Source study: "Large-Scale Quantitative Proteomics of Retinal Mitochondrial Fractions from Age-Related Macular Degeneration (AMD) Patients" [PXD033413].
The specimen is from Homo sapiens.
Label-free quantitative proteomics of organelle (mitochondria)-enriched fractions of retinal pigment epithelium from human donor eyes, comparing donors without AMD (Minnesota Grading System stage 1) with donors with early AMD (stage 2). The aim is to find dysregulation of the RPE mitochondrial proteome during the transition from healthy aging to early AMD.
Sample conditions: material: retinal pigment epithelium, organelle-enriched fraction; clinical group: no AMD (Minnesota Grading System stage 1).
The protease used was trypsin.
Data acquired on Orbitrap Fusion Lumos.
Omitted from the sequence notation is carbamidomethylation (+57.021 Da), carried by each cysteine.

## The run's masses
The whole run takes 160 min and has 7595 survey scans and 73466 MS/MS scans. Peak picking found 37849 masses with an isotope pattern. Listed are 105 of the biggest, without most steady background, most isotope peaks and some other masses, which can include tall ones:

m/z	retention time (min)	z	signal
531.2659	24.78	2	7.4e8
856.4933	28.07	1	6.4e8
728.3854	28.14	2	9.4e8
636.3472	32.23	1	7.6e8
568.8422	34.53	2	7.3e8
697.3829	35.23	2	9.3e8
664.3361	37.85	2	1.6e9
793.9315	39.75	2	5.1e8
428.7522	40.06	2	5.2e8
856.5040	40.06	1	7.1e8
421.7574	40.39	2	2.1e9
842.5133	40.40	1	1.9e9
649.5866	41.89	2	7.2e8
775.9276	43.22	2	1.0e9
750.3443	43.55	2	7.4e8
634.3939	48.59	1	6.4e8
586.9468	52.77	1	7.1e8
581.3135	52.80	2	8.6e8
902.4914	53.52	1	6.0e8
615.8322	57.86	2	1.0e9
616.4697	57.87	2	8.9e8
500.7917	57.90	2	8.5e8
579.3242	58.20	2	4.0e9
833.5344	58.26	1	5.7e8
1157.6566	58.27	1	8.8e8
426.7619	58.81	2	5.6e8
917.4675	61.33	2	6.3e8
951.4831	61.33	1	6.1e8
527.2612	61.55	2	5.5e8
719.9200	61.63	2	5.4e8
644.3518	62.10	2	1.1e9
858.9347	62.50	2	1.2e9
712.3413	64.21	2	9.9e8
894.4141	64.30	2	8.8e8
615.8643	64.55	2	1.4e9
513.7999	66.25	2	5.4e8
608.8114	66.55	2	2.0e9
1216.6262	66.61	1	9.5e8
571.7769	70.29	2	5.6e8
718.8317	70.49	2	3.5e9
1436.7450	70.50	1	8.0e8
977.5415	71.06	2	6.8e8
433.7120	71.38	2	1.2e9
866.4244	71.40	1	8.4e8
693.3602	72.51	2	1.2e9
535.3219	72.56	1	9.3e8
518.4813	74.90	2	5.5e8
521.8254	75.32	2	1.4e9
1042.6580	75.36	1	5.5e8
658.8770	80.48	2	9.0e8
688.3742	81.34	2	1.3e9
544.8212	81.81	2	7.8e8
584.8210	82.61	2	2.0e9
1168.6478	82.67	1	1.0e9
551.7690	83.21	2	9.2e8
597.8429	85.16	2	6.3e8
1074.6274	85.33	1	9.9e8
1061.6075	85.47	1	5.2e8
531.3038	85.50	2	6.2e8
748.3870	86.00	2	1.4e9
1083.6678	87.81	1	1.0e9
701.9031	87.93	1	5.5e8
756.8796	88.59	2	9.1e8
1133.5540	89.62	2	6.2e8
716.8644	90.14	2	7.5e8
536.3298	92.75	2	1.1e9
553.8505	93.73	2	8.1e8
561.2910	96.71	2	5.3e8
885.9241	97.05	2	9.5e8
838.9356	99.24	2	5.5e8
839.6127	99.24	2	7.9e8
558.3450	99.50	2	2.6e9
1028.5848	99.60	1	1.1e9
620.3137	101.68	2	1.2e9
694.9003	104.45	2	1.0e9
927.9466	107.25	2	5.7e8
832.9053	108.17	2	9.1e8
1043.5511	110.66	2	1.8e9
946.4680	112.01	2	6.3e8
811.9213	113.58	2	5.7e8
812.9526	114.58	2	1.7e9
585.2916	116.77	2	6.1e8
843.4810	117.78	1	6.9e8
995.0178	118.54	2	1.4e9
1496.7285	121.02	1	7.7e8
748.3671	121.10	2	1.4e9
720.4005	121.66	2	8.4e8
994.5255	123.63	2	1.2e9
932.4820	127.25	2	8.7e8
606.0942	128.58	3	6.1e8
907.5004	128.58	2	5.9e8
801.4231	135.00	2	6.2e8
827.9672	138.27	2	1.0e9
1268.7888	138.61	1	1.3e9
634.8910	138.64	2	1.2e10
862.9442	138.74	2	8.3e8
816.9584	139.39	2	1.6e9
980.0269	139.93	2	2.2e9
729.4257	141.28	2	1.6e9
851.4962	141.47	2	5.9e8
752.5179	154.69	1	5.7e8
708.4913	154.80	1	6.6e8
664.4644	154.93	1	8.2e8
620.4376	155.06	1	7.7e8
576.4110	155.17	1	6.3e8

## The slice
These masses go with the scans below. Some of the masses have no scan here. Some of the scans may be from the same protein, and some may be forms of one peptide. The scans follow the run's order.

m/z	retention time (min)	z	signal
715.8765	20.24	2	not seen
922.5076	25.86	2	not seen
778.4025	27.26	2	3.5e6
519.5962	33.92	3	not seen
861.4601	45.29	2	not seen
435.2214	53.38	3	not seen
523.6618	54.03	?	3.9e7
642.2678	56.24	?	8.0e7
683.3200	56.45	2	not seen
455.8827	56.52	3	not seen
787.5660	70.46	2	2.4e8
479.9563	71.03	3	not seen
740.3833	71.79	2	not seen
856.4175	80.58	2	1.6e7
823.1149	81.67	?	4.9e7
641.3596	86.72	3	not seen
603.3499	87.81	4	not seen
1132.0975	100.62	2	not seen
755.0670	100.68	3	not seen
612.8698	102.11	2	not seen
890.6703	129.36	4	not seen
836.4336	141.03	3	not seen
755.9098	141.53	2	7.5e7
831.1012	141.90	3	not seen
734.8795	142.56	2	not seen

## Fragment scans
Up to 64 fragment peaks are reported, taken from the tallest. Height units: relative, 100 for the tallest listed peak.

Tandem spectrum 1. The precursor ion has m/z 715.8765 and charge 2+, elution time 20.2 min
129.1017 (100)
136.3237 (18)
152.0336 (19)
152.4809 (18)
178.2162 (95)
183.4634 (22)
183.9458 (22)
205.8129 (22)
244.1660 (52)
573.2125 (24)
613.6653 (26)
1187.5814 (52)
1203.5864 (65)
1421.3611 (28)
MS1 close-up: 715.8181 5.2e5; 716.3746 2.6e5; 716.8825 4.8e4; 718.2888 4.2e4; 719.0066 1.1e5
Likeliest peptide: KVSSAEGAAKEEPK
Certainty: low, 60%
Source protein: Non-histone chromosomal protein HMG-14 (HMGN1, P05114), if the peptide is right
Peak annotations:
* 129.1017 = y1-H2O
* 1203.5864 = y12
* 244.1660 = y2
* 1187.5814 = b12

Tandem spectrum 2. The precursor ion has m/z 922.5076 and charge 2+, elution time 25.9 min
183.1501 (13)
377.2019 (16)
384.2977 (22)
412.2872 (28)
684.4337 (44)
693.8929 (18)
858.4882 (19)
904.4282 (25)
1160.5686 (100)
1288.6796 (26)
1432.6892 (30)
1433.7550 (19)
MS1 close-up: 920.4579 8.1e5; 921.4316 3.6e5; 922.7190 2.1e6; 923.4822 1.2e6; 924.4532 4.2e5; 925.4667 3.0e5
Likeliest peptide: KALVSGKPAESSAVAATEK
Certainty: low, 60%
Source protein: NADH dehydrogenase [ubiquinone] 1 alpha subcomplex subunit 7 (NDUFA7, O95182), if the peptide is right
Peak annotations:
* 1160.5686 = y12
* 684.4337 = b7
* 412.2872 = b4
* 377.2019 = y3

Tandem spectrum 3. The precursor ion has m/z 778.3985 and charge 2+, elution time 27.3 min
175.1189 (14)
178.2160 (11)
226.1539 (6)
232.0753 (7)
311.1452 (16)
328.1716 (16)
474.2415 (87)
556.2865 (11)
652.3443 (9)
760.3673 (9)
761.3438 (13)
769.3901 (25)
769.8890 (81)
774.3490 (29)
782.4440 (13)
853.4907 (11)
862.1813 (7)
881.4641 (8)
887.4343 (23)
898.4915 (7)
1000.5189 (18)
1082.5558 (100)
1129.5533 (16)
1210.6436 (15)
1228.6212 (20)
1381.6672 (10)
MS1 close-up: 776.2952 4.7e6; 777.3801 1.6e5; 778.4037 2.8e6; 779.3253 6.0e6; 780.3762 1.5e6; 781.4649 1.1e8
Likeliest peptide: NGRVEIIANDQGNR
Certainty: high, 99%
Source protein: Endoplasmic reticulum chaperone BiP (HSPA5, P11021)
Peak annotations:
* 1082.5558 = b10
* 474.2415 = y4
* 769.8890 = p-NH3++
* 774.3490 = y7
* 769.3901 = p-H2O++
* 887.4343 = y8
* 1228.6212 = y11
* 1000.5189 = y9
* 311.1452 = b3-NH3
* 1129.5533 = y10
* 328.1716 = b3
* 175.1189 = y1
* 782.4440 = b7
* 556.2865 = b5
* 853.4907 = b8
* 1381.6672 = b13
* 652.3443 = b6-NH3

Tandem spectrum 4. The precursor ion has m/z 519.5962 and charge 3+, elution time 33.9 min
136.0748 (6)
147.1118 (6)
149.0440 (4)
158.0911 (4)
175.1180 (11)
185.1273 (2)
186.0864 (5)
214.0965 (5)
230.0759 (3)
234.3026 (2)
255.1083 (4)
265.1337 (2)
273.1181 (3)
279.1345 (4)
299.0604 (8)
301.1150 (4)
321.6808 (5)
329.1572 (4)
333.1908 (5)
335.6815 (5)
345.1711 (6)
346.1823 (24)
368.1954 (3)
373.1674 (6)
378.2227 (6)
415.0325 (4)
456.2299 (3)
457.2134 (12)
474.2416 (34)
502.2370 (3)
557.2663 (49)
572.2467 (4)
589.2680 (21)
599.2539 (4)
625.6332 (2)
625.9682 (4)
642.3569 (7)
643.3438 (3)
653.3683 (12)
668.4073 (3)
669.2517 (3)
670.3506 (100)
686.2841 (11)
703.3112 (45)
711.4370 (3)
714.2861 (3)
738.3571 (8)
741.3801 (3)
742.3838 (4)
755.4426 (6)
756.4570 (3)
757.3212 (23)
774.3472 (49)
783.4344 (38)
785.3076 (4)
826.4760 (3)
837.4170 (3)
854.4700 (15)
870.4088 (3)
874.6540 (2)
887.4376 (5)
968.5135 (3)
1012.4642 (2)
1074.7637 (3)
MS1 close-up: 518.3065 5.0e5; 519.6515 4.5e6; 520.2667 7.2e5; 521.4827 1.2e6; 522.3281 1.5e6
Against scan 3, this peptide measures about 0.98 Da heavier. The peaks in common include that scan's y1, y4, y7 and y8. Shifted by that mass: scan 3's b3 to 329.1572, b5 to 557.2663, b7 to 783.4344, b8 to 854.4700.
Likeliest peptide: N[Deamidated]GRVEIIANDQGNR
Certainty: fairly high, 95%
Source protein: Endoplasmic reticulum chaperone BiP (HSPA5, P11021)
Peak annotations:
* 670.3506 = b6
* 557.2663 = b5
* 774.3472 = y7
* 703.3112 = y6
* 783.4344 = b7
* 474.2416 = y4
* 346.1823 = y3
* 757.3212 = y7-NH3
* 589.2680 = y5
* 854.4700 = b8
* 457.2134 = y4-NH3
* 175.1180 = y1
* 686.2841 = y6-NH3
* 642.3569 = a6
* 755.4426 = a7
* 887.4376 = y8
* 186.0864 = internal AN
* 335.6815 = b6++
* 301.1150 = internal AND
* 329.1572 = b3
* 279.1345 = b5++
* 572.2467 = y5-NH3
* 158.0911 = y1-NH3
* 870.4088 = y8-NH3
* 826.4760 = a8
* 230.0759 = internal ND
* 968.5135 = b9
* 456.2299 = y4-H2O
* 185.1273 = internal IA

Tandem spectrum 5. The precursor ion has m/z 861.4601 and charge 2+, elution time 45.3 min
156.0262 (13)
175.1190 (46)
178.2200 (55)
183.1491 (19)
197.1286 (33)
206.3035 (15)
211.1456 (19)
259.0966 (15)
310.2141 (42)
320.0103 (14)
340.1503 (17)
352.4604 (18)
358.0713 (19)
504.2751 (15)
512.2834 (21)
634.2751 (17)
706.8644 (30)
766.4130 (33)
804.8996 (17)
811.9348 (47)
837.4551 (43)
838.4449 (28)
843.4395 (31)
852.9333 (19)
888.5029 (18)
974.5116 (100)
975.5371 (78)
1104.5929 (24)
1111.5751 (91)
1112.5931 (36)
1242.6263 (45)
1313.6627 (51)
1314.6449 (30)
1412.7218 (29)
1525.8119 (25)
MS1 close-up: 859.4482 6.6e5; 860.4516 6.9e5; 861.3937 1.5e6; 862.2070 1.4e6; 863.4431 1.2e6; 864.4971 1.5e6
Likeliest peptide: VPLVAMHHAYVVTER
Certainty: high, 99%
Source protein: Sarcosine dehydrogenase, mitochondrial (SARDH, Q9UL12)
Peak annotations:
* 974.5116 = y8
* 1111.5751 = y9
* 1313.6627 = y11
* 811.9348 = y14++
* 175.1190 = y1
* 1242.6263 = y10
* 837.4551 = y7
* 310.2141 = b3
* 766.4130 = y6
* 197.1286 = b2
* 706.8644 = y12++
* 1412.7218 = y12
* 1525.8119 = y13
* 183.1491 = internal PL-CO
* 211.1456 = internal PL
* 504.2751 = y4

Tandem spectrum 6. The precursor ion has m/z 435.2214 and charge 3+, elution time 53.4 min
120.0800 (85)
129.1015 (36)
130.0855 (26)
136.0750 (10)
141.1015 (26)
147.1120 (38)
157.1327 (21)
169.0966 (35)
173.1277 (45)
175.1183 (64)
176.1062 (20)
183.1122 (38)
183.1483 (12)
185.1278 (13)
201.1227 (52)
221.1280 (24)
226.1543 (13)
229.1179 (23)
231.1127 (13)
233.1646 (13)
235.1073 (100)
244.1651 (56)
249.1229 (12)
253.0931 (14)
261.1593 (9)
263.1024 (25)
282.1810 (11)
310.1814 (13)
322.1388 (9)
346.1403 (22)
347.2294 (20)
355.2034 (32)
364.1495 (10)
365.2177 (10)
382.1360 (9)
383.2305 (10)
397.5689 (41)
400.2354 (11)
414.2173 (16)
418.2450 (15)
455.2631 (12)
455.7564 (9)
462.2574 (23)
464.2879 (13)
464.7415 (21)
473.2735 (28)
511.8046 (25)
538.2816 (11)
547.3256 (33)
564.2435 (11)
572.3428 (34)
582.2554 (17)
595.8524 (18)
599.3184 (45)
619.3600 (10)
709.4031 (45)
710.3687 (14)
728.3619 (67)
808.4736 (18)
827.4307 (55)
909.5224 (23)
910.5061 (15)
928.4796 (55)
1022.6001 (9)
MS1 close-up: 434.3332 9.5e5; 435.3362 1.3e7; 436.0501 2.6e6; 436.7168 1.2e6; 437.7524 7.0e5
Likeliest peptide: LDFTVEHDSLK
Certainty: high, 99%
Source protein: BOS complex subunit NOMO2 (NOMO2, Q5JPE7) (or a close relative)
Peak annotations:
* 120.0800 = imm(F)
* 728.3619 = y6
* 827.4307 = y7
* 928.4796 = y8
* 201.1227 = a2
* 599.3184 = y5
* 147.1120 = y1
* 129.1015 = y1-H2O
* 130.0855 = y1-NH3
* 229.1179 = b2
* 462.2574 = y4
* 346.1403 = internal DFT-H2O
* 464.7415 = y8++
* 347.2294 = y3
* 414.2173 = y7++
* 538.2816 = y9++
* 364.1495 = internal DFT
* 382.1360 = internal EHD

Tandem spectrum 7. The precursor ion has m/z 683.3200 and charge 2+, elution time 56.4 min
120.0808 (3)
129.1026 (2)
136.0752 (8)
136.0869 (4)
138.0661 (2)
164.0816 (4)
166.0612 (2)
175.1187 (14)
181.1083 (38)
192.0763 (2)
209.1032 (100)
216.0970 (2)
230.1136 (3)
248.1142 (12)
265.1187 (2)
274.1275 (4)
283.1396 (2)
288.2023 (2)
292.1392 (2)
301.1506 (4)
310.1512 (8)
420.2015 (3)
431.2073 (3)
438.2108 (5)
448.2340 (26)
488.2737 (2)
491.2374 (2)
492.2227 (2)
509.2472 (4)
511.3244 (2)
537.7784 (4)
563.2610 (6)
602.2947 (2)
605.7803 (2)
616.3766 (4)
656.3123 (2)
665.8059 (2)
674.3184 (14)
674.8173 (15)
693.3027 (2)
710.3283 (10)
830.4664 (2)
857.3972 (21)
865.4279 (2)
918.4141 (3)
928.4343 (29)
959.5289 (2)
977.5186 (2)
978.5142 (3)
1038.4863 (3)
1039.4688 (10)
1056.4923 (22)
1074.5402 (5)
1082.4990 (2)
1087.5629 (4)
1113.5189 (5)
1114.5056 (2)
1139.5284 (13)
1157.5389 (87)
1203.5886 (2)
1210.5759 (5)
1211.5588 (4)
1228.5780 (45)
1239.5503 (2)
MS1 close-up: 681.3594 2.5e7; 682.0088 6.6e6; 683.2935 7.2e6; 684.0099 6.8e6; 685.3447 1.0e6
Likeliest peptide: HATQAFFDCLR
Certainty: high, 99%
Source protein: Dehydrogenase/reductase SDR family member 7B (DHRS7B, Q6IAN0)
Peak annotations:
* 209.1032 = b2
* 1157.5389 = y9
* 1228.5780 = y10
* 181.1083 = a2
* 928.4343 = y7
* 448.2340 = y3
* 1056.4923 = y8
* 857.3972 = y6
* 674.8173 = p-H2O++ 13C
* 674.3184 = p-H2O++
* 175.1187 = y1
* 1139.5284 = y9-H2O
* 710.3283 = y5
* 1039.4688 = y8-NH3
* 310.1512 = b3
* 563.2610 = y4
* 438.2108 = b4
* 1210.5759 = y10-H2O
* 509.2472 = b5
* 301.1506 = internal ATQ
* 1211.5588 = y10-NH3
* 230.1136 = internal TQ
* 431.2073 = y3-NH3
* 1038.4863 = y8-H2O
* 420.2015 = b4-H2O
* 918.4141 = b8
* 120.0808 = imm(F)
* 283.1396 = internal ATQ-H2O
* 288.2023 = y2
* 656.3123 = b6
* 491.2374 = b5-H2O
* 693.3027 = y5-NH3
* 292.1392 = b3-H2O
* 492.2227 = b5-NH3

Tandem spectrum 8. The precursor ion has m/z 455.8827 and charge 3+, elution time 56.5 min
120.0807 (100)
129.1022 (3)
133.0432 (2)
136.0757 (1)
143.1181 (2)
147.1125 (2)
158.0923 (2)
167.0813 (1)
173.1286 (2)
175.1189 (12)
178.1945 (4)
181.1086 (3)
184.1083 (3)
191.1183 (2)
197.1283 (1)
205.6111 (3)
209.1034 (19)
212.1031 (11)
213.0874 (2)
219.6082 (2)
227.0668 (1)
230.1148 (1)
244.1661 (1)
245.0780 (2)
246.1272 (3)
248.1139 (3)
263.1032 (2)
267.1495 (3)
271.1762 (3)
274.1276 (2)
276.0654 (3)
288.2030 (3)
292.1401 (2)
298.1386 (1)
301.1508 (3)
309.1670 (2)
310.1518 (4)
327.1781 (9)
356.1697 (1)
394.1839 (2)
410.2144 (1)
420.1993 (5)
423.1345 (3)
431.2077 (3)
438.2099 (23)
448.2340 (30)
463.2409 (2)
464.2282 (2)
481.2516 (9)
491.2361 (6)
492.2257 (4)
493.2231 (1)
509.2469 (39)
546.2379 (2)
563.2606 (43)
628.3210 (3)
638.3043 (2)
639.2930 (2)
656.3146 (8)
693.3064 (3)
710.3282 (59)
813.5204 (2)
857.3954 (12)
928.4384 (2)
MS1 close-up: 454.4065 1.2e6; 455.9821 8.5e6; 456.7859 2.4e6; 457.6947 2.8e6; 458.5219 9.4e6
Same neutral mass as scan 7, in a different charge state and at about the same time. Recurring here: scan 7's b6, y1, y2, y3, y4, y5, y6 and y7.
Likeliest peptide: HATQAFFDCLR
Certainty: high, 99%
Source protein: Dehydrogenase/reductase SDR family member 7B (DHRS7B, Q6IAN0)
Peak annotations:
* 120.0807 = imm(F)
* 710.3282 = y5
* 563.2606 = y4
* 509.2469 = b5
* 448.2340 = y3
* 438.2099 = b4
* 209.1034 = b2
* 175.1189 = y1
* 857.3954 = y6
* 212.1031 = internal TQ-H2O
* 481.2516 = a5
* 656.3146 = b6
* 491.2361 = b5-H2O
* 420.1993 = b4-H2O
* 310.1518 = b3
* 288.2030 = y2
* 693.3064 = y5-NH3
* 423.1345 = internal FDC
* 181.1086 = a2
* 271.1762 = y2-NH3
* 628.3210 = a6
* 431.2077 = y3-NH3
* 276.0654 = internal DC
* 301.1508 = internal ATQ
* 639.2930 = b6-NH3
* 546.2379 = y4-NH3
* 292.1401 = b3-H2O
* 219.6082 = b4++
* 133.0432 = imm(C(cam))
* 638.3043 = b6-H2O
* 928.4384 = y7
* 158.0923 = y1-NH3
* 263.1032 = internal FD
* 410.2144 = a4
* 230.1148 = internal TQ

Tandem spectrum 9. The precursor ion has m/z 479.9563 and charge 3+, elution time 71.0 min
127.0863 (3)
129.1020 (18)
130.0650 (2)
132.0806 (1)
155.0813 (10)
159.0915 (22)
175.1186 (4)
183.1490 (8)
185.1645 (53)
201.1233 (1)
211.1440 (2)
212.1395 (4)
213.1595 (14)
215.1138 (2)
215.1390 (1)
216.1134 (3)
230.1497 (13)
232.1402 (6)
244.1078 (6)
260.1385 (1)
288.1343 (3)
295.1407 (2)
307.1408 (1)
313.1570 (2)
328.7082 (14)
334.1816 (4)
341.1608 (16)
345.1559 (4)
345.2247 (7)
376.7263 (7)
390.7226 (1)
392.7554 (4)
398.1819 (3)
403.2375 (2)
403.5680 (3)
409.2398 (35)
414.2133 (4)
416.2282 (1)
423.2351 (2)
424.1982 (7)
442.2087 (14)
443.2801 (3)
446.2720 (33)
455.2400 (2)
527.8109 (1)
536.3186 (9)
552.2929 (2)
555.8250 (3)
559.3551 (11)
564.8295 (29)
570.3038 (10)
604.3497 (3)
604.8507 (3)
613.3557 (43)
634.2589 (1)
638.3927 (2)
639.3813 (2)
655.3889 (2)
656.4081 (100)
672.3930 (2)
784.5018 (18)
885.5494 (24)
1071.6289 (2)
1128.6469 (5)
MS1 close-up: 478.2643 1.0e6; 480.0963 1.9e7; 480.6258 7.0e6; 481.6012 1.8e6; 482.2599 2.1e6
Likeliest peptide: LVPGWTKPITIGR
Certainty: high, 99%
Source protein: Isocitrate dehydrogenase [NADP], mitochondrial (IDH2, P48735)
Peak annotations:
* 656.4081 = y6
* 185.1645 = a2
* 613.3557 = y11++
* 409.2398 = y11+++
* 446.2720 = y4
* 564.8295 = y10++
* 885.5494 = y8
* 159.0915 = imm(W)
* 784.5018 = y7
* 341.1608 = internal PGW
* 442.2087 = internal PGWT
* 213.1595 = b2
* 328.7082 = y6++
* 230.1497 = internal TK
* 559.3551 = y5
* 570.3038 = internal PGWTK
* 155.0813 = internal PG
* 536.3186 = y9++
* 183.1490 = internal PI-CO
* 345.2247 = y3
* 232.1402 = y2
* 244.1078 = internal GW
* 1128.6469 = y10
* 392.7554 = y7++
* 175.1186 = y1
* 345.1559 = internal GWT
* 212.1395 = internal TK-H2O
* 288.1343 = internal WT
* 604.8507 = y11-H2O++ 13C
* 604.3497 = y11-H2O++
* 555.8250 = y10-H2O++
* 443.2801 = y8++
* 127.0863 = internal PG-CO
* 216.1134 = internal GW-CO
* 211.1440 = internal PI
* 1071.6289 = y9
* 639.3813 = y6-NH3
* 215.1138 = y2-NH3
* 638.3927 = y6-H2O
* 527.8109 = y9-NH3++
* 215.1390 = internal IT
* 416.2282 = internal WTK
* 260.1385 = internal WT-CO

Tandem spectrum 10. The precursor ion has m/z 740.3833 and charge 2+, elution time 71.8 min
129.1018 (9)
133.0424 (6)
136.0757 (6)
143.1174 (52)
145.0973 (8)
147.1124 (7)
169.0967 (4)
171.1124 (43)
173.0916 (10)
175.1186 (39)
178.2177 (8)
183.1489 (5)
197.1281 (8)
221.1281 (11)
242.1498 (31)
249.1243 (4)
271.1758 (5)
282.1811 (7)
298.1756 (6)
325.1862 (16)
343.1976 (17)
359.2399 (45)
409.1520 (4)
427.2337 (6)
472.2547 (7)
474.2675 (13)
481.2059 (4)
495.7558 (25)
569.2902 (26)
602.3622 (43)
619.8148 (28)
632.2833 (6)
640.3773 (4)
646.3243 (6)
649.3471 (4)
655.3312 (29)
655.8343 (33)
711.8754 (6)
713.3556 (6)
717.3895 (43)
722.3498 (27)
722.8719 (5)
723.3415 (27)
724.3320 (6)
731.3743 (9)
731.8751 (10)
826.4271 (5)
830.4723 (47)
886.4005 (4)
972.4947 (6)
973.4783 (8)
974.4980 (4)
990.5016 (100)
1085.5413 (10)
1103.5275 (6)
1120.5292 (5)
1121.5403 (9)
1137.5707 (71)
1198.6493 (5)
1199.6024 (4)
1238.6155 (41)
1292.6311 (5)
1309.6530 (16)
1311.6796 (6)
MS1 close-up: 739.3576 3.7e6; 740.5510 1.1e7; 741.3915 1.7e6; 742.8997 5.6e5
Likeliest peptide: GLATFCLDKDALR
Certainty: high, 99%
Source protein: Membrane-associated progesterone receptor component 2 (PGRMC2, O15173)
Peak annotations:
* 990.5016 = y8
* 1137.5707 = y9
* 143.1174 = a2
* 830.4723 = y7
* 359.2399 = y3
* 171.1124 = b2
* 602.3622 = y5
* 717.3895 = y6
* 1238.6155 = y10
* 175.1186 = y1
* 655.8343 = y11++ 13C
* 242.1498 = b3
* 655.3312 = y11++
* 619.8148 = y10++
* 569.2902 = y9++
* 495.7558 = y8++
* 343.1976 = b4
* 1309.6530 = y11
* 325.1862 = b4-H2O
* 474.2675 = y4
* 221.1281 = internal TF-CO
* 731.8751 = p-NH3++
* 173.0916 = internal AT
* 731.3743 = p-H2O++
* 145.0973 = internal AT-CO
* 973.4783 = y8-NH3
* 472.2547 = b5-H2O
* 1103.5275 = b10-H2O
* 632.2833 = b6-H2O
* 133.0424 = imm(C(cam))
* 972.4947 = y8-H2O
* 646.3243 = y11-H2O++
* 711.8754 = y12++
* 1292.6311 = y11-NH3
* 271.1758 = y2-NH3
* 249.1243 = internal TF
* 409.1520 = internal TFC

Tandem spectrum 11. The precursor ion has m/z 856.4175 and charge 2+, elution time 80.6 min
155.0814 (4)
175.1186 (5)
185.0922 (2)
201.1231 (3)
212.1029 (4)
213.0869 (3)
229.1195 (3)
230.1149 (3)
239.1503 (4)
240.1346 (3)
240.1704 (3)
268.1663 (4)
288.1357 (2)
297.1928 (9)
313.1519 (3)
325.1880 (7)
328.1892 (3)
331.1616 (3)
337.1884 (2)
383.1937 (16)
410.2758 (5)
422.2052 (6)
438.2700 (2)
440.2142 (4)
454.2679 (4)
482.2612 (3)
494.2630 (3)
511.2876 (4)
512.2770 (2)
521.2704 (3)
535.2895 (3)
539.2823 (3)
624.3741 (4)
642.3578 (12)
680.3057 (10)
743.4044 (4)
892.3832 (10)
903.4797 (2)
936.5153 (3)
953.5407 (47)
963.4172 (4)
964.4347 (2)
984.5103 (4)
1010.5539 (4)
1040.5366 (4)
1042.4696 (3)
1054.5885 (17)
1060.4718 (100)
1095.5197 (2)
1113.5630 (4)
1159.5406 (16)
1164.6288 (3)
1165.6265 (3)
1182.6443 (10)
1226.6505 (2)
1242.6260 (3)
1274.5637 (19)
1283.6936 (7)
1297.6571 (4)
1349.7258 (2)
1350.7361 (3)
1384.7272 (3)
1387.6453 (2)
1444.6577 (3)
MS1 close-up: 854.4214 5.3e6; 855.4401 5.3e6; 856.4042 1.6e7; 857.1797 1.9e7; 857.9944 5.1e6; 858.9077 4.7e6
Likeliest peptide: IGPGIDVPAPDMSTGER
Certainty: high, 99%
Source protein: Glutamate dehydrogenase 1, mitochondrial (GLUD1, P00367)
Peak annotations:
* 1060.4718 = y10
* 1274.5637 = y12
* 383.1937 = internal PGID
* 1159.5406 = y11
* 680.3057 = y6
* 892.3832 = y8
* 297.1928 = a4
* 325.1880 = b4
* 175.1186 = y1
* 410.2758 = a5
* 268.1663 = b3
* 155.0814 = internal GP
* 212.1029 = internal GPG
* 963.4172 = y9
* 229.1195 = internal ID
* 482.2612 = internal PGIDV
* 535.2895 = b6-H2O
* 201.1231 = internal ID-CO
* 1444.6577 = y14
* 240.1704 = a3
* 1042.4696 = y10-H2O
* 213.0869 = internal PD
* 1387.6453 = y13
* 185.0922 = internal PD-CO
* 438.2700 = b5

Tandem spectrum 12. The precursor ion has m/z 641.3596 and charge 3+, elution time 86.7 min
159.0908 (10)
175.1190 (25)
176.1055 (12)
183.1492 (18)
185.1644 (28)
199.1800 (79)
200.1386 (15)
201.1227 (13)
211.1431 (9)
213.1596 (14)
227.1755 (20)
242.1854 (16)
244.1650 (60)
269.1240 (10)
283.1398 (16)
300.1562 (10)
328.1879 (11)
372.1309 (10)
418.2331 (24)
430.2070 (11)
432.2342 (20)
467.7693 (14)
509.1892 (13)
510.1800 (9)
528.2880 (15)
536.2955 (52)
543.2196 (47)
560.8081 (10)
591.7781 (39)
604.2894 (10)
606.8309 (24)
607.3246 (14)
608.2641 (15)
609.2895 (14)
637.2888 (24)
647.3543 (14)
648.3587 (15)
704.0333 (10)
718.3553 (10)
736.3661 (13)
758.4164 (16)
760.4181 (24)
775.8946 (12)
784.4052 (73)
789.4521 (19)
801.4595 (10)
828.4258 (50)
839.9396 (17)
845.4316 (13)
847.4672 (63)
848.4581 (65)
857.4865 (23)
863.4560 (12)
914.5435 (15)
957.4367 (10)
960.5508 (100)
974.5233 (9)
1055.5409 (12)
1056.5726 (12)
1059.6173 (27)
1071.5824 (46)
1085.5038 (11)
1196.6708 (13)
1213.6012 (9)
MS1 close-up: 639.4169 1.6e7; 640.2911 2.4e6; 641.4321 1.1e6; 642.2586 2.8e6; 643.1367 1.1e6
Likeliest peptide: IIKPCNHVLSLS[Formyl]FPIR
Certainty: medium, 80%
Source protein: Glutamate dehydrogenase 1, mitochondrial (GLUD1, P00367) (or a close relative), if the peptide is right
Peak annotations:
* 960.5508 = y8
* 199.1800 = a2
* 784.4052 = y13++
* 848.4581 = y14++
* 847.4672 = y7
* 1059.6173 = y9
* 175.1190 = y1
* 227.1755 = b2
* 432.2342 = b7++
* 839.9396 = y14-NH3++
* 608.2641 = internal PCNHV
* 647.3543 = y5
* 509.1892 = internal PCNH
* 1196.6708 = y10
* 863.4560 = b7
* 775.8946 = y13-NH3++
* 372.1309 = internal PCN

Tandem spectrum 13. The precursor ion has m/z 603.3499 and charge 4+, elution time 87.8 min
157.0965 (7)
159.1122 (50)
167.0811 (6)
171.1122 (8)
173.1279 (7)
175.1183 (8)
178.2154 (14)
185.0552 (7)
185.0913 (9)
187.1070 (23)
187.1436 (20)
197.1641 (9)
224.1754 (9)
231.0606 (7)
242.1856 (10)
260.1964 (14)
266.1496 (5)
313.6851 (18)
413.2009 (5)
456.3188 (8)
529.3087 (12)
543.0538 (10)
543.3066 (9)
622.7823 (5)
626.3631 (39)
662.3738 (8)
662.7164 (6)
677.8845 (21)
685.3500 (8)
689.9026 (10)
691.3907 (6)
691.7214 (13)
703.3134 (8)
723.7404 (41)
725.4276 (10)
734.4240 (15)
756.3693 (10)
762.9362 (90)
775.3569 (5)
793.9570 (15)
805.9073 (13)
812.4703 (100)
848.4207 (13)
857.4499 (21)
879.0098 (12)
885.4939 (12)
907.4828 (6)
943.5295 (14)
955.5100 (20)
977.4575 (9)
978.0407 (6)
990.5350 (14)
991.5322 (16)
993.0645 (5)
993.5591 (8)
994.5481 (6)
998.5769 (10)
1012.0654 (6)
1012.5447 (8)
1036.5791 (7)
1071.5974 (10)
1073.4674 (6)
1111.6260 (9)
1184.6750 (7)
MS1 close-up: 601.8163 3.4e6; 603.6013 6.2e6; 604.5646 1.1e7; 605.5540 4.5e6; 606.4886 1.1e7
Likeliest peptide: unidentified

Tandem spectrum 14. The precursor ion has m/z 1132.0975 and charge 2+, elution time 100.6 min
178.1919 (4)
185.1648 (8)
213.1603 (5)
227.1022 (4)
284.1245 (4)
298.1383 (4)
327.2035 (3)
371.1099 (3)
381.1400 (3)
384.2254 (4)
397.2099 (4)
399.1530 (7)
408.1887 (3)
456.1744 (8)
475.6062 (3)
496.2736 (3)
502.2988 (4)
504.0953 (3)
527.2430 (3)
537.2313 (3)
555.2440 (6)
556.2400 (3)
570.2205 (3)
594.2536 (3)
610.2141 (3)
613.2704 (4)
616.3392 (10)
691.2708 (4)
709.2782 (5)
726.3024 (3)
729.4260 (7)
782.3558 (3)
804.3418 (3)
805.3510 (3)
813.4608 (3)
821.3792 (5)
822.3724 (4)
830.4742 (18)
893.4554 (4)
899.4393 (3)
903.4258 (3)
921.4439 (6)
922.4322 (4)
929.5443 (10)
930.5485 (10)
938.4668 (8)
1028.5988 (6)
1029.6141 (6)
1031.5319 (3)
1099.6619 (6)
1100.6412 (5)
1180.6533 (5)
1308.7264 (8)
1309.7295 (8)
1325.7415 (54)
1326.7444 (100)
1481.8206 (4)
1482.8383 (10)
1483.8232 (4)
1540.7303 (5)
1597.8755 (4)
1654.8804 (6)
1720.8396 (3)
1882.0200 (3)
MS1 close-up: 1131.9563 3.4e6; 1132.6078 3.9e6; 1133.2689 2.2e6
Likeliest peptide: VLNGPEGDGVPEAVVTLNNQIK
Certainty: high, 99%
Source protein: BOS complex subunit NOMO2 (NOMO2, Q5JPE7) (or a close relative)
Peak annotations:
* 1325.7415 = y12
* 830.4742 = y7
* 930.5485 = y8 13C
* 929.5443 = y8
* 616.3392 = y5
* 1309.7295 = y12-NH3 13C
* 456.1744 = internal PEGDG
* 938.4668 = b10
* 185.1648 = a2
* 1308.7264 = y12-NH3
* 729.4260 = y6
* 399.1530 = internal PEGD
* 921.4439 = b10-NH3
* 555.2440 = internal PEGDGV
* 1099.6619 = y10
* 1028.5988 = y9
* 213.1603 = b2
* 821.3792 = b9-H2O
* 284.1245 = internal GPE
* 397.2099 = internal VPEA
* 822.3724 = b9-NH3
* 384.2254 = b4
* 1481.8206 = y14
* 502.2988 = y4
* 298.1383 = internal PEA
* 496.2736 = internal PEAVV
* 327.2035 = b3

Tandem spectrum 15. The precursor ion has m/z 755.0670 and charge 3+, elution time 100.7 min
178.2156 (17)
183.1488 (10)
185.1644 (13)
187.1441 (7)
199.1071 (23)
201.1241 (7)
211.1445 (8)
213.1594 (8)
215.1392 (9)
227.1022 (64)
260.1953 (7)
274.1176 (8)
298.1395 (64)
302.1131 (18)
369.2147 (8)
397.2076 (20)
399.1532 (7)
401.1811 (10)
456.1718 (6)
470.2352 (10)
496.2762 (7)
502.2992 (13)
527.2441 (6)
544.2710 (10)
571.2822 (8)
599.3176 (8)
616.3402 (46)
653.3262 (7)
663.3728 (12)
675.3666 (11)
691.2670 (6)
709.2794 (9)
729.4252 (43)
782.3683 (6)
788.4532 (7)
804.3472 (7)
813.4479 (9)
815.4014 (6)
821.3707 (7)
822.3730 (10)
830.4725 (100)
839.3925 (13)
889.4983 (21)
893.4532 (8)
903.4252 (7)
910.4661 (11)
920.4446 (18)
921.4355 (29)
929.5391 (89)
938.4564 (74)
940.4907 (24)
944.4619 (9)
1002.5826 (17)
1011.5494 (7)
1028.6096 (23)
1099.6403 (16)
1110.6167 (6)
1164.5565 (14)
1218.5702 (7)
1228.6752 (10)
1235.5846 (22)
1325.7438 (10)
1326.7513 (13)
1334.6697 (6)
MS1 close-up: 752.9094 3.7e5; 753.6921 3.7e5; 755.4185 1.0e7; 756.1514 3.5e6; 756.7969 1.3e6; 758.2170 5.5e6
Same neutral mass as scan 14, in a different charge state and at about the same time. The peaks in common include that scan's y4, y5, y6, y7, y8, y9, y10 and y12.
Likeliest peptide: VLNGPEGDGVPEAVVTLNNQIK
Certainty: high, 99%
Source protein: BOS complex subunit NOMO2 (NOMO2, Q5JPE7) (or a close relative)
Peak annotations:
* 830.4725 = y7
* 929.5391 = y8
* 938.4564 = b10
* 227.1022 = internal PE
* 298.1395 = internal PEA
* 616.3402 = y5
* 729.4252 = y6
* 921.4355 = b10-NH3
* 940.4907 = y18++
* 1028.6096 = y9
* 199.1071 = internal PE-CO
* 1235.5846 = b13
* 397.2076 = internal VPEA
* 920.4446 = b10-H2O
* 1099.6403 = y10
* 1164.5565 = b12
* 185.1644 = a2
* 839.3925 = b9
* 502.2992 = y4
* 1326.7513 = y12 13C
* 663.3728 = y12++
* 910.4661 = a10
* 822.3730 = b9-NH3
* 470.2352 = internal LNNQ
* 1325.7438 = y12
* 1228.6752 = y11
* 813.4479 = y7-NH3
* 215.1392 = internal TL
* 213.1594 = b2
* 599.3176 = y5-NH3
* 496.2762 = internal PEAVV
* 260.1953 = y2
* 201.1241 = internal VT
* 1218.5702 = b13-NH3
* 821.3707 = b9-H2O
* 187.1441 = internal TL-CO
* 399.1532 = internal PEGD
* 1334.6697 = b14
* 782.3683 = b8
* 456.1718 = internal PEGDG
Likely co-fragmented peptide: DWVVAPISVPENGK (2+, m/z 755.90): b2 302.1131, b3 401.1811, y5 544.2710, y10 1011.5494, y11 1110.6167

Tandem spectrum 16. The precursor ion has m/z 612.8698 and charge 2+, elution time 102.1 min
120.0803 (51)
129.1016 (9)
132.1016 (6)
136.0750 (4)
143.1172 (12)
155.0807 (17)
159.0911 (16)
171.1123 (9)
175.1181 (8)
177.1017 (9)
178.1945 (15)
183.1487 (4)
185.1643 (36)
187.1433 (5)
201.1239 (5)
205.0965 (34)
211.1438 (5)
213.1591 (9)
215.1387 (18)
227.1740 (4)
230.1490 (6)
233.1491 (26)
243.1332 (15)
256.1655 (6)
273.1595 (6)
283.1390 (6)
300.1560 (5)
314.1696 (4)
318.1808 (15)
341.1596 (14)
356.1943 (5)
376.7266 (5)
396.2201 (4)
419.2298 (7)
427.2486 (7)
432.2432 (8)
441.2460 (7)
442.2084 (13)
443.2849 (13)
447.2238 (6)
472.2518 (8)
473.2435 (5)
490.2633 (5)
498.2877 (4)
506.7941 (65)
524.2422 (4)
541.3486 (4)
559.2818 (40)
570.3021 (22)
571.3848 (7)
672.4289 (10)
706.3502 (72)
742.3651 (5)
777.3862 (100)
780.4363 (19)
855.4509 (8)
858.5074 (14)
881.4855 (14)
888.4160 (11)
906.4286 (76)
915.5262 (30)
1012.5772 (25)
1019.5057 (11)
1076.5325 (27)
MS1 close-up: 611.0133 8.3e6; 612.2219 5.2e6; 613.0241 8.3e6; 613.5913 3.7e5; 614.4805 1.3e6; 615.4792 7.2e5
Against scan 9, the neutral mass is about 213.12 Da lighter. Recurring here: that scan's b2. Moved by the same mass: scan 9's y3 to 132.1016 (y1 here), y4 to 233.1491 (y2 here), y6 to 443.2849 (y4 here), y7 to 571.3848 (y5 here), y8 to 672.4289 (y6 here).
Likeliest peptide: LVPGWTKPITI
Certainty: high, 99%
Source protein: Isocitrate dehydrogenase [NADP], mitochondrial (IDH2, P48735)
Peak annotations:
* 506.7941 = y9++
* 185.1643 = a2
* 915.5262 = y8
* 233.1491 = y2
* 1012.5772 = y9
* 570.3021 = internal PGWTK
* 215.1387 = y2-H2O
* 159.0911 = imm(W)
* 341.1596 = internal PGW
* 858.5074 = y7
* 443.2849 = y4
* 442.2084 = internal PGWT
* 672.4289 = y6
* 213.1591 = b2
* 571.3848 = y5
* 132.1016 = y1

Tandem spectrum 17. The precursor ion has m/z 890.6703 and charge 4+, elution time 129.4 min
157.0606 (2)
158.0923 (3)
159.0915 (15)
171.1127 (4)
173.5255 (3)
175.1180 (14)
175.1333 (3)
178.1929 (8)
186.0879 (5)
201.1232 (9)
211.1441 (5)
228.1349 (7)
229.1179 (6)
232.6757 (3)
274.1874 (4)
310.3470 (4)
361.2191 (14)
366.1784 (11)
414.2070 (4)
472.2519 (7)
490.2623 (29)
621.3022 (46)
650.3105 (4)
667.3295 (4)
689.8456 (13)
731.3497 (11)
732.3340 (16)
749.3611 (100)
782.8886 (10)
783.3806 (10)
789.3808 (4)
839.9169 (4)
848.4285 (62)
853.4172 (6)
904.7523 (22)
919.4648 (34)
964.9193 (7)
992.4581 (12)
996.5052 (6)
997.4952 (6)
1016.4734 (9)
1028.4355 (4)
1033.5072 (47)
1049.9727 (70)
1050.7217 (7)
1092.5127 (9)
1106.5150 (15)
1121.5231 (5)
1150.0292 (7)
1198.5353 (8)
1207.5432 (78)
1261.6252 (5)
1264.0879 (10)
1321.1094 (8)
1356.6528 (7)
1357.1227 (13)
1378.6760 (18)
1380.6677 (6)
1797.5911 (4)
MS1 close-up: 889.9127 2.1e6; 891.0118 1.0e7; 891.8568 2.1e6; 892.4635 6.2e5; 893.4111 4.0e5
Likeliest peptide: GLATFCLDKDALRDEYDDLSDLNAVQMESVR
Certainty: high, 98%
Source protein: Membrane-associated progesterone receptor component 2 (PGRMC2, O15173)
Peak annotations:
* 749.3611 = y6
* 1207.5432 = b21++
* 1049.9727 = b18++
* 848.4285 = y7
* 1033.5072 = y9
* 621.3022 = y5
* 919.4648 = y8
* 490.2623 = b5
* 904.7523 = b24+++
* 732.3340 = y6-NH3
* 1106.5150 = b19++
* 361.2191 = y3
* 175.1180 = y1
* 992.4581 = b17++
* 731.3497 = y6-H2O
* 366.1784 = y6-H2O++
* 1264.0879 = b22++
* 1016.4734 = y9-NH3
* 201.1232 = internal LS
* 1198.5353 = b21-H2O++
* 1321.1094 = b23++
* 1150.0292 = b20++
* 472.2519 = b5-H2O
* 228.1349 = internal LN
* 853.4172 = b15++
* 229.1179 = internal LD
* 1121.5231 = b10
* 1261.6252 = y11
* 186.0879 = internal NA
* 171.1127 = b2
* 274.1874 = y2
* 158.0923 = y1-NH3

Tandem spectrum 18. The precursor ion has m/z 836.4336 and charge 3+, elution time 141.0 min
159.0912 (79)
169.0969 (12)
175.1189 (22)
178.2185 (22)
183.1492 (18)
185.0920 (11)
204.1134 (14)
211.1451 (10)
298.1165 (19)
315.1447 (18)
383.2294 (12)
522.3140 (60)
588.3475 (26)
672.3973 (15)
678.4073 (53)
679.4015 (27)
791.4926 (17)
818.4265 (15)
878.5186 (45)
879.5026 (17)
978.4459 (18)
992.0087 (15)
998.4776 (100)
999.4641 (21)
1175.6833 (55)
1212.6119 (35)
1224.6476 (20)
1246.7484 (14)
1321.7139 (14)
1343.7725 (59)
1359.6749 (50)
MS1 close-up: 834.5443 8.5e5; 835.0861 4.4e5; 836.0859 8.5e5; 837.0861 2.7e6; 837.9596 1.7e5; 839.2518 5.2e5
Likeliest peptide: M[Oxidation]EPLWTGFWPAPSLSLGVPLHR
Certainty: fairly high, 90%
Source protein: RUS family member 1 (RUSF1, Q96GQ5)
Peak annotations:
* 159.0912 = imm(W)
* 522.3140 = y4
* 1343.7725 = y13
* 1175.6833 = y11
* 678.4073 = y6
* 878.5186 = y8
* 588.3475 = y11++
* 175.1189 = y1
* 183.1492 = internal PL-CO
* 978.4459 = b8
* 791.4926 = y7
* 672.3973 = y13++
* 1246.7484 = y12
* 169.0969 = internal PA
* 185.0920 = internal PS
* 211.1451 = internal PL

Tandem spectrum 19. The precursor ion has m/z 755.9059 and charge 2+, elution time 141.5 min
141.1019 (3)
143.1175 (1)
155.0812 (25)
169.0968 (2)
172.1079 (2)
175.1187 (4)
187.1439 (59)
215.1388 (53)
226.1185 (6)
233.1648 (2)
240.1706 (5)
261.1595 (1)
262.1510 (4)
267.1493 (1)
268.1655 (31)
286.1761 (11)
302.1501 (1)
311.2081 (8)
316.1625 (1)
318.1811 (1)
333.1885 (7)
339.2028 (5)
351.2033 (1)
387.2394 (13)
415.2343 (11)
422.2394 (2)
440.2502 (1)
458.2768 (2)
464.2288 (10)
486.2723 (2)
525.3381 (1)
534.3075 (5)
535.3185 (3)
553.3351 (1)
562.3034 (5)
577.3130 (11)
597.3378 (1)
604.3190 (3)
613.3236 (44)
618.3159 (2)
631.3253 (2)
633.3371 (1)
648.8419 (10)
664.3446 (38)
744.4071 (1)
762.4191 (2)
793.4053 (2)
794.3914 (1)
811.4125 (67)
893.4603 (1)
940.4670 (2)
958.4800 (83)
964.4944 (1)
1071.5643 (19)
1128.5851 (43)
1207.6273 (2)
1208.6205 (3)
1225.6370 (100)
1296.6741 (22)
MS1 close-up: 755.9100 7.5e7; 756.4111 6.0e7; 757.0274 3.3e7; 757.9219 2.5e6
Likeliest peptide: TLAPGLFFSLMASR
Certainty: high, 99%
Source protein: Dehydrogenase/reductase SDR family member 7B (DHRS7B, Q6IAN0)
Peak annotations:
* 1225.6370 = y11
* 958.4800 = y8
* 811.4125 = y7
* 187.1439 = a2
* 215.1388 = b2
* 613.3236 = y11++
* 1128.5851 = y10
* 664.3446 = y6
* 268.1655 = b3-H2O
* 155.0812 = internal PG
* 1296.6741 = y12
* 1071.5643 = y9
* 286.1761 = b3
* 415.2343 = internal PGLF
* 577.3130 = y5
* 464.2288 = y4
* 648.8419 = y12++
* 333.1885 = y3
* 226.1185 = internal APG
* 339.2028 = internal LAPG
* 562.3034 = internal PGLFF
* 175.1187 = y1
* 262.1510 = y2
* 141.1019 = internal AP-CO
* 1208.6205 = y11-NH3
* 535.3185 = b6-H2O
* 604.3190 = y11-H2O++
* 169.0968 = internal AP
* 422.2394 = b5-H2O
* 1207.6273 = y11-H2O
* 233.1648 = internal LF-CO
* 793.4053 = y7-H2O
* 940.4670 = y8-H2O
* 261.1595 = internal LF
* 553.3351 = b6
* 525.3381 = a6
* 318.1811 = internal GLF
* 794.3914 = y7-NH3
* 440.2502 = b5
* 316.1625 = y3-NH3

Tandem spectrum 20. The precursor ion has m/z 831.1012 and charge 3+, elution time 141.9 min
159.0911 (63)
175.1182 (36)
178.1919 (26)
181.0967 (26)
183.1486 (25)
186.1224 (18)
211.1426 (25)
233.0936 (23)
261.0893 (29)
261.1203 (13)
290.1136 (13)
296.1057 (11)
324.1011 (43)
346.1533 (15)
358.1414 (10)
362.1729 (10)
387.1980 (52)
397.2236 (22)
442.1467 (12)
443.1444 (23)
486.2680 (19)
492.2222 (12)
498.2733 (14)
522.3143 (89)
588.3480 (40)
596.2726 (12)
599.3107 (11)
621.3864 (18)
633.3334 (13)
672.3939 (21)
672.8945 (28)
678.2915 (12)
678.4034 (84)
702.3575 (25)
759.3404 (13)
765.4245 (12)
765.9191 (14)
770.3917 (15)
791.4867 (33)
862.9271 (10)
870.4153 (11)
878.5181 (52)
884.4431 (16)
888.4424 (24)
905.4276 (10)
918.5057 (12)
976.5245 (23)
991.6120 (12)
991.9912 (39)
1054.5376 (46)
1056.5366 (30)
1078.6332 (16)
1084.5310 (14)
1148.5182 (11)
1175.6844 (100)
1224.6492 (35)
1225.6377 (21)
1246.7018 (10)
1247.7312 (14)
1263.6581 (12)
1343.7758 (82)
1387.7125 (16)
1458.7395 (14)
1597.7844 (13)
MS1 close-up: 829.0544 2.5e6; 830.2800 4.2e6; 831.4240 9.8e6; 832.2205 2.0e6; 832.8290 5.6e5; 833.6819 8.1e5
Relative to scan 18, this peptide measures about 16.00 Da lighter. Shared peaks include scan 18's y4, y6, y7, y8, y11, y11++, y13 and y13++.
Likeliest peptide: MEPLWTGFWPAPSLSLGVPLHR
Certainty: high, 99%
Source protein: RUS family member 1 (RUSF1, Q96GQ5)
Peak annotations:
* 1175.6844 = y11
* 522.3143 = y4
* 678.4034 = y6
* 1343.7758 = y13
* 159.0911 = imm(W)
* 878.5181 = y8
* 588.3480 = y11++
* 175.1182 = y1
* 791.4867 = y7
* 261.0893 = b2
* 672.8945 = y13++ 13C
* 211.1426 = internal PL
* 702.3575 = internal PLWTGF
* 183.1486 = internal PL-CO
* 233.0936 = a2
* 397.2236 = internal PLW
* 672.3939 = y13++
* 621.3864 = y5
* 1078.6332 = y10
* 498.2733 = internal PLWT
* 765.9191 = y14++ 13C
* 492.2222 = internal WTGF
* 765.4245 = y14++
* 991.6120 = y9
* 1148.5182 = b9
* 358.1414 = b3
Likely co-fragmented peptide: YCGKPYTYAYGLGLNHFVPDR (3+, m/z 831.06): b2 324.1011, y3 387.1980, y4 486.2680, y5 633.3334, y6 770.3917, y9 1054.5376, y11 1224.6492, y12 1387.7125, y13 1458.7395

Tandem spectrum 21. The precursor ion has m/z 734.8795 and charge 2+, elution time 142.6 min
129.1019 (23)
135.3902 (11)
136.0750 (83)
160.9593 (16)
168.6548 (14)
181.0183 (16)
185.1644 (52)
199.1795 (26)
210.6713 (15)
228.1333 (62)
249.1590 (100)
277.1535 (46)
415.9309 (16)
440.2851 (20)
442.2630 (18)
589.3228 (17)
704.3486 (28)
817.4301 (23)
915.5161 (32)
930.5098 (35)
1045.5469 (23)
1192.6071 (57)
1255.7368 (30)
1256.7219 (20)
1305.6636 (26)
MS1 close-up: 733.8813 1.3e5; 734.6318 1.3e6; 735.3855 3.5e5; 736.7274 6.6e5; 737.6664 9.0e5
Likeliest peptide: YLFDLLDELAEK
Certainty: high, 99%
Source protein: Plexin-B3 (PLXNB3, Q9ULL4)
Peak annotations:
* 249.1590 = a2
* 136.0750 = imm(Y)
* 1192.6071 = y10
* 277.1535 = b2
* 930.5098 = y8
* 704.3486 = y6
* 129.1019 = y1-H2O
* 817.4301 = y7
* 1045.5469 = y9
* 442.2630 = y4-H2O
* 589.3228 = y5

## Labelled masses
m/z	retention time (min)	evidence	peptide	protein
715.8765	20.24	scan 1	KVSSAEGAAKEEPK (uncertain)	HMGN1, if the peptide is right
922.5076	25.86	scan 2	KALVSGKPAESSAVAATEK (uncertain)	NDUFA7, if the peptide is right
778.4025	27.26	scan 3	NGRVEIIANDQGNR	HSPA5
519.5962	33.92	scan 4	N[Deamidated]GRVEIIANDQGNR	HSPA5
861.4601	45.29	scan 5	VPLVAMHHAYVVTER	SARDH
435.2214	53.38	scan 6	LDFTVEHDSLK	NOMO2 (or a close relative)
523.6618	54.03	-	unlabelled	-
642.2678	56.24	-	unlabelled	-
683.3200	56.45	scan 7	HATQAFFDCLR	DHRS7B
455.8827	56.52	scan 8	HATQAFFDCLR	DHRS7B
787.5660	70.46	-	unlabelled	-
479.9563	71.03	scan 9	LVPGWTKPITIGR	IDH2
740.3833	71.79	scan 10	GLATFCLDKDALR	PGRMC2
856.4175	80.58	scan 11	IGPGIDVPAPDMSTGER	GLUD1
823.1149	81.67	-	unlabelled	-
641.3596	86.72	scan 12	IIKPCNHVLSLS[Formyl]FPIR (uncertain)	GLUD1 (or a close relative), if the peptide is right
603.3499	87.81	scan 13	unlabelled	-
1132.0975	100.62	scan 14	VLNGPEGDGVPEAVVTLNNQIK	NOMO2 (or a close relative)
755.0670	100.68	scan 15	VLNGPEGDGVPEAVVTLNNQIK	NOMO2 (or a close relative)
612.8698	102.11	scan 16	LVPGWTKPITI	IDH2
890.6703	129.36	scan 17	GLATFCLDKDALRDEYDDLSDLNAVQMESVR	PGRMC2
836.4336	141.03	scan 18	M[Oxidation]EPLWTGFWPAPSLSLGVPLHR	RUSF1
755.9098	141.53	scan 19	TLAPGLFFSLMASR	DHRS7B
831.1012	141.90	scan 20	MEPLWTGFWPAPSLSLGVPLHR	RUSF1
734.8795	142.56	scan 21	YLFDLLDELAEK	PLXNB3

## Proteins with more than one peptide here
- Scans 6, 14 and 15: 2 peptides of BOS complex subunit NOMO2 (NOMO2, Q5JPE7). These scans cover residues 309-319 and 335-356 of its 1267 residues. Each could also come from a close relative.
- Scans 7, 8 and 19: 2 peptides of Dehydrogenase/reductase SDR family member 7B (DHRS7B, Q6IAN0). These scans cover residues 212-222 and 302-315 of its 325 residues.
- Scans 9 and 16: 2 peptides of Isocitrate dehydrogenase [NADP], mitochondrial (IDH2, P48735). These scans cover residues 160-172 of its 452 residues.
- Scans 10 and 17: 2 peptides of Membrane-associated progesterone receptor component 2 (PGRMC2, O15173). These scans cover residues 154-184 of its 223 residues.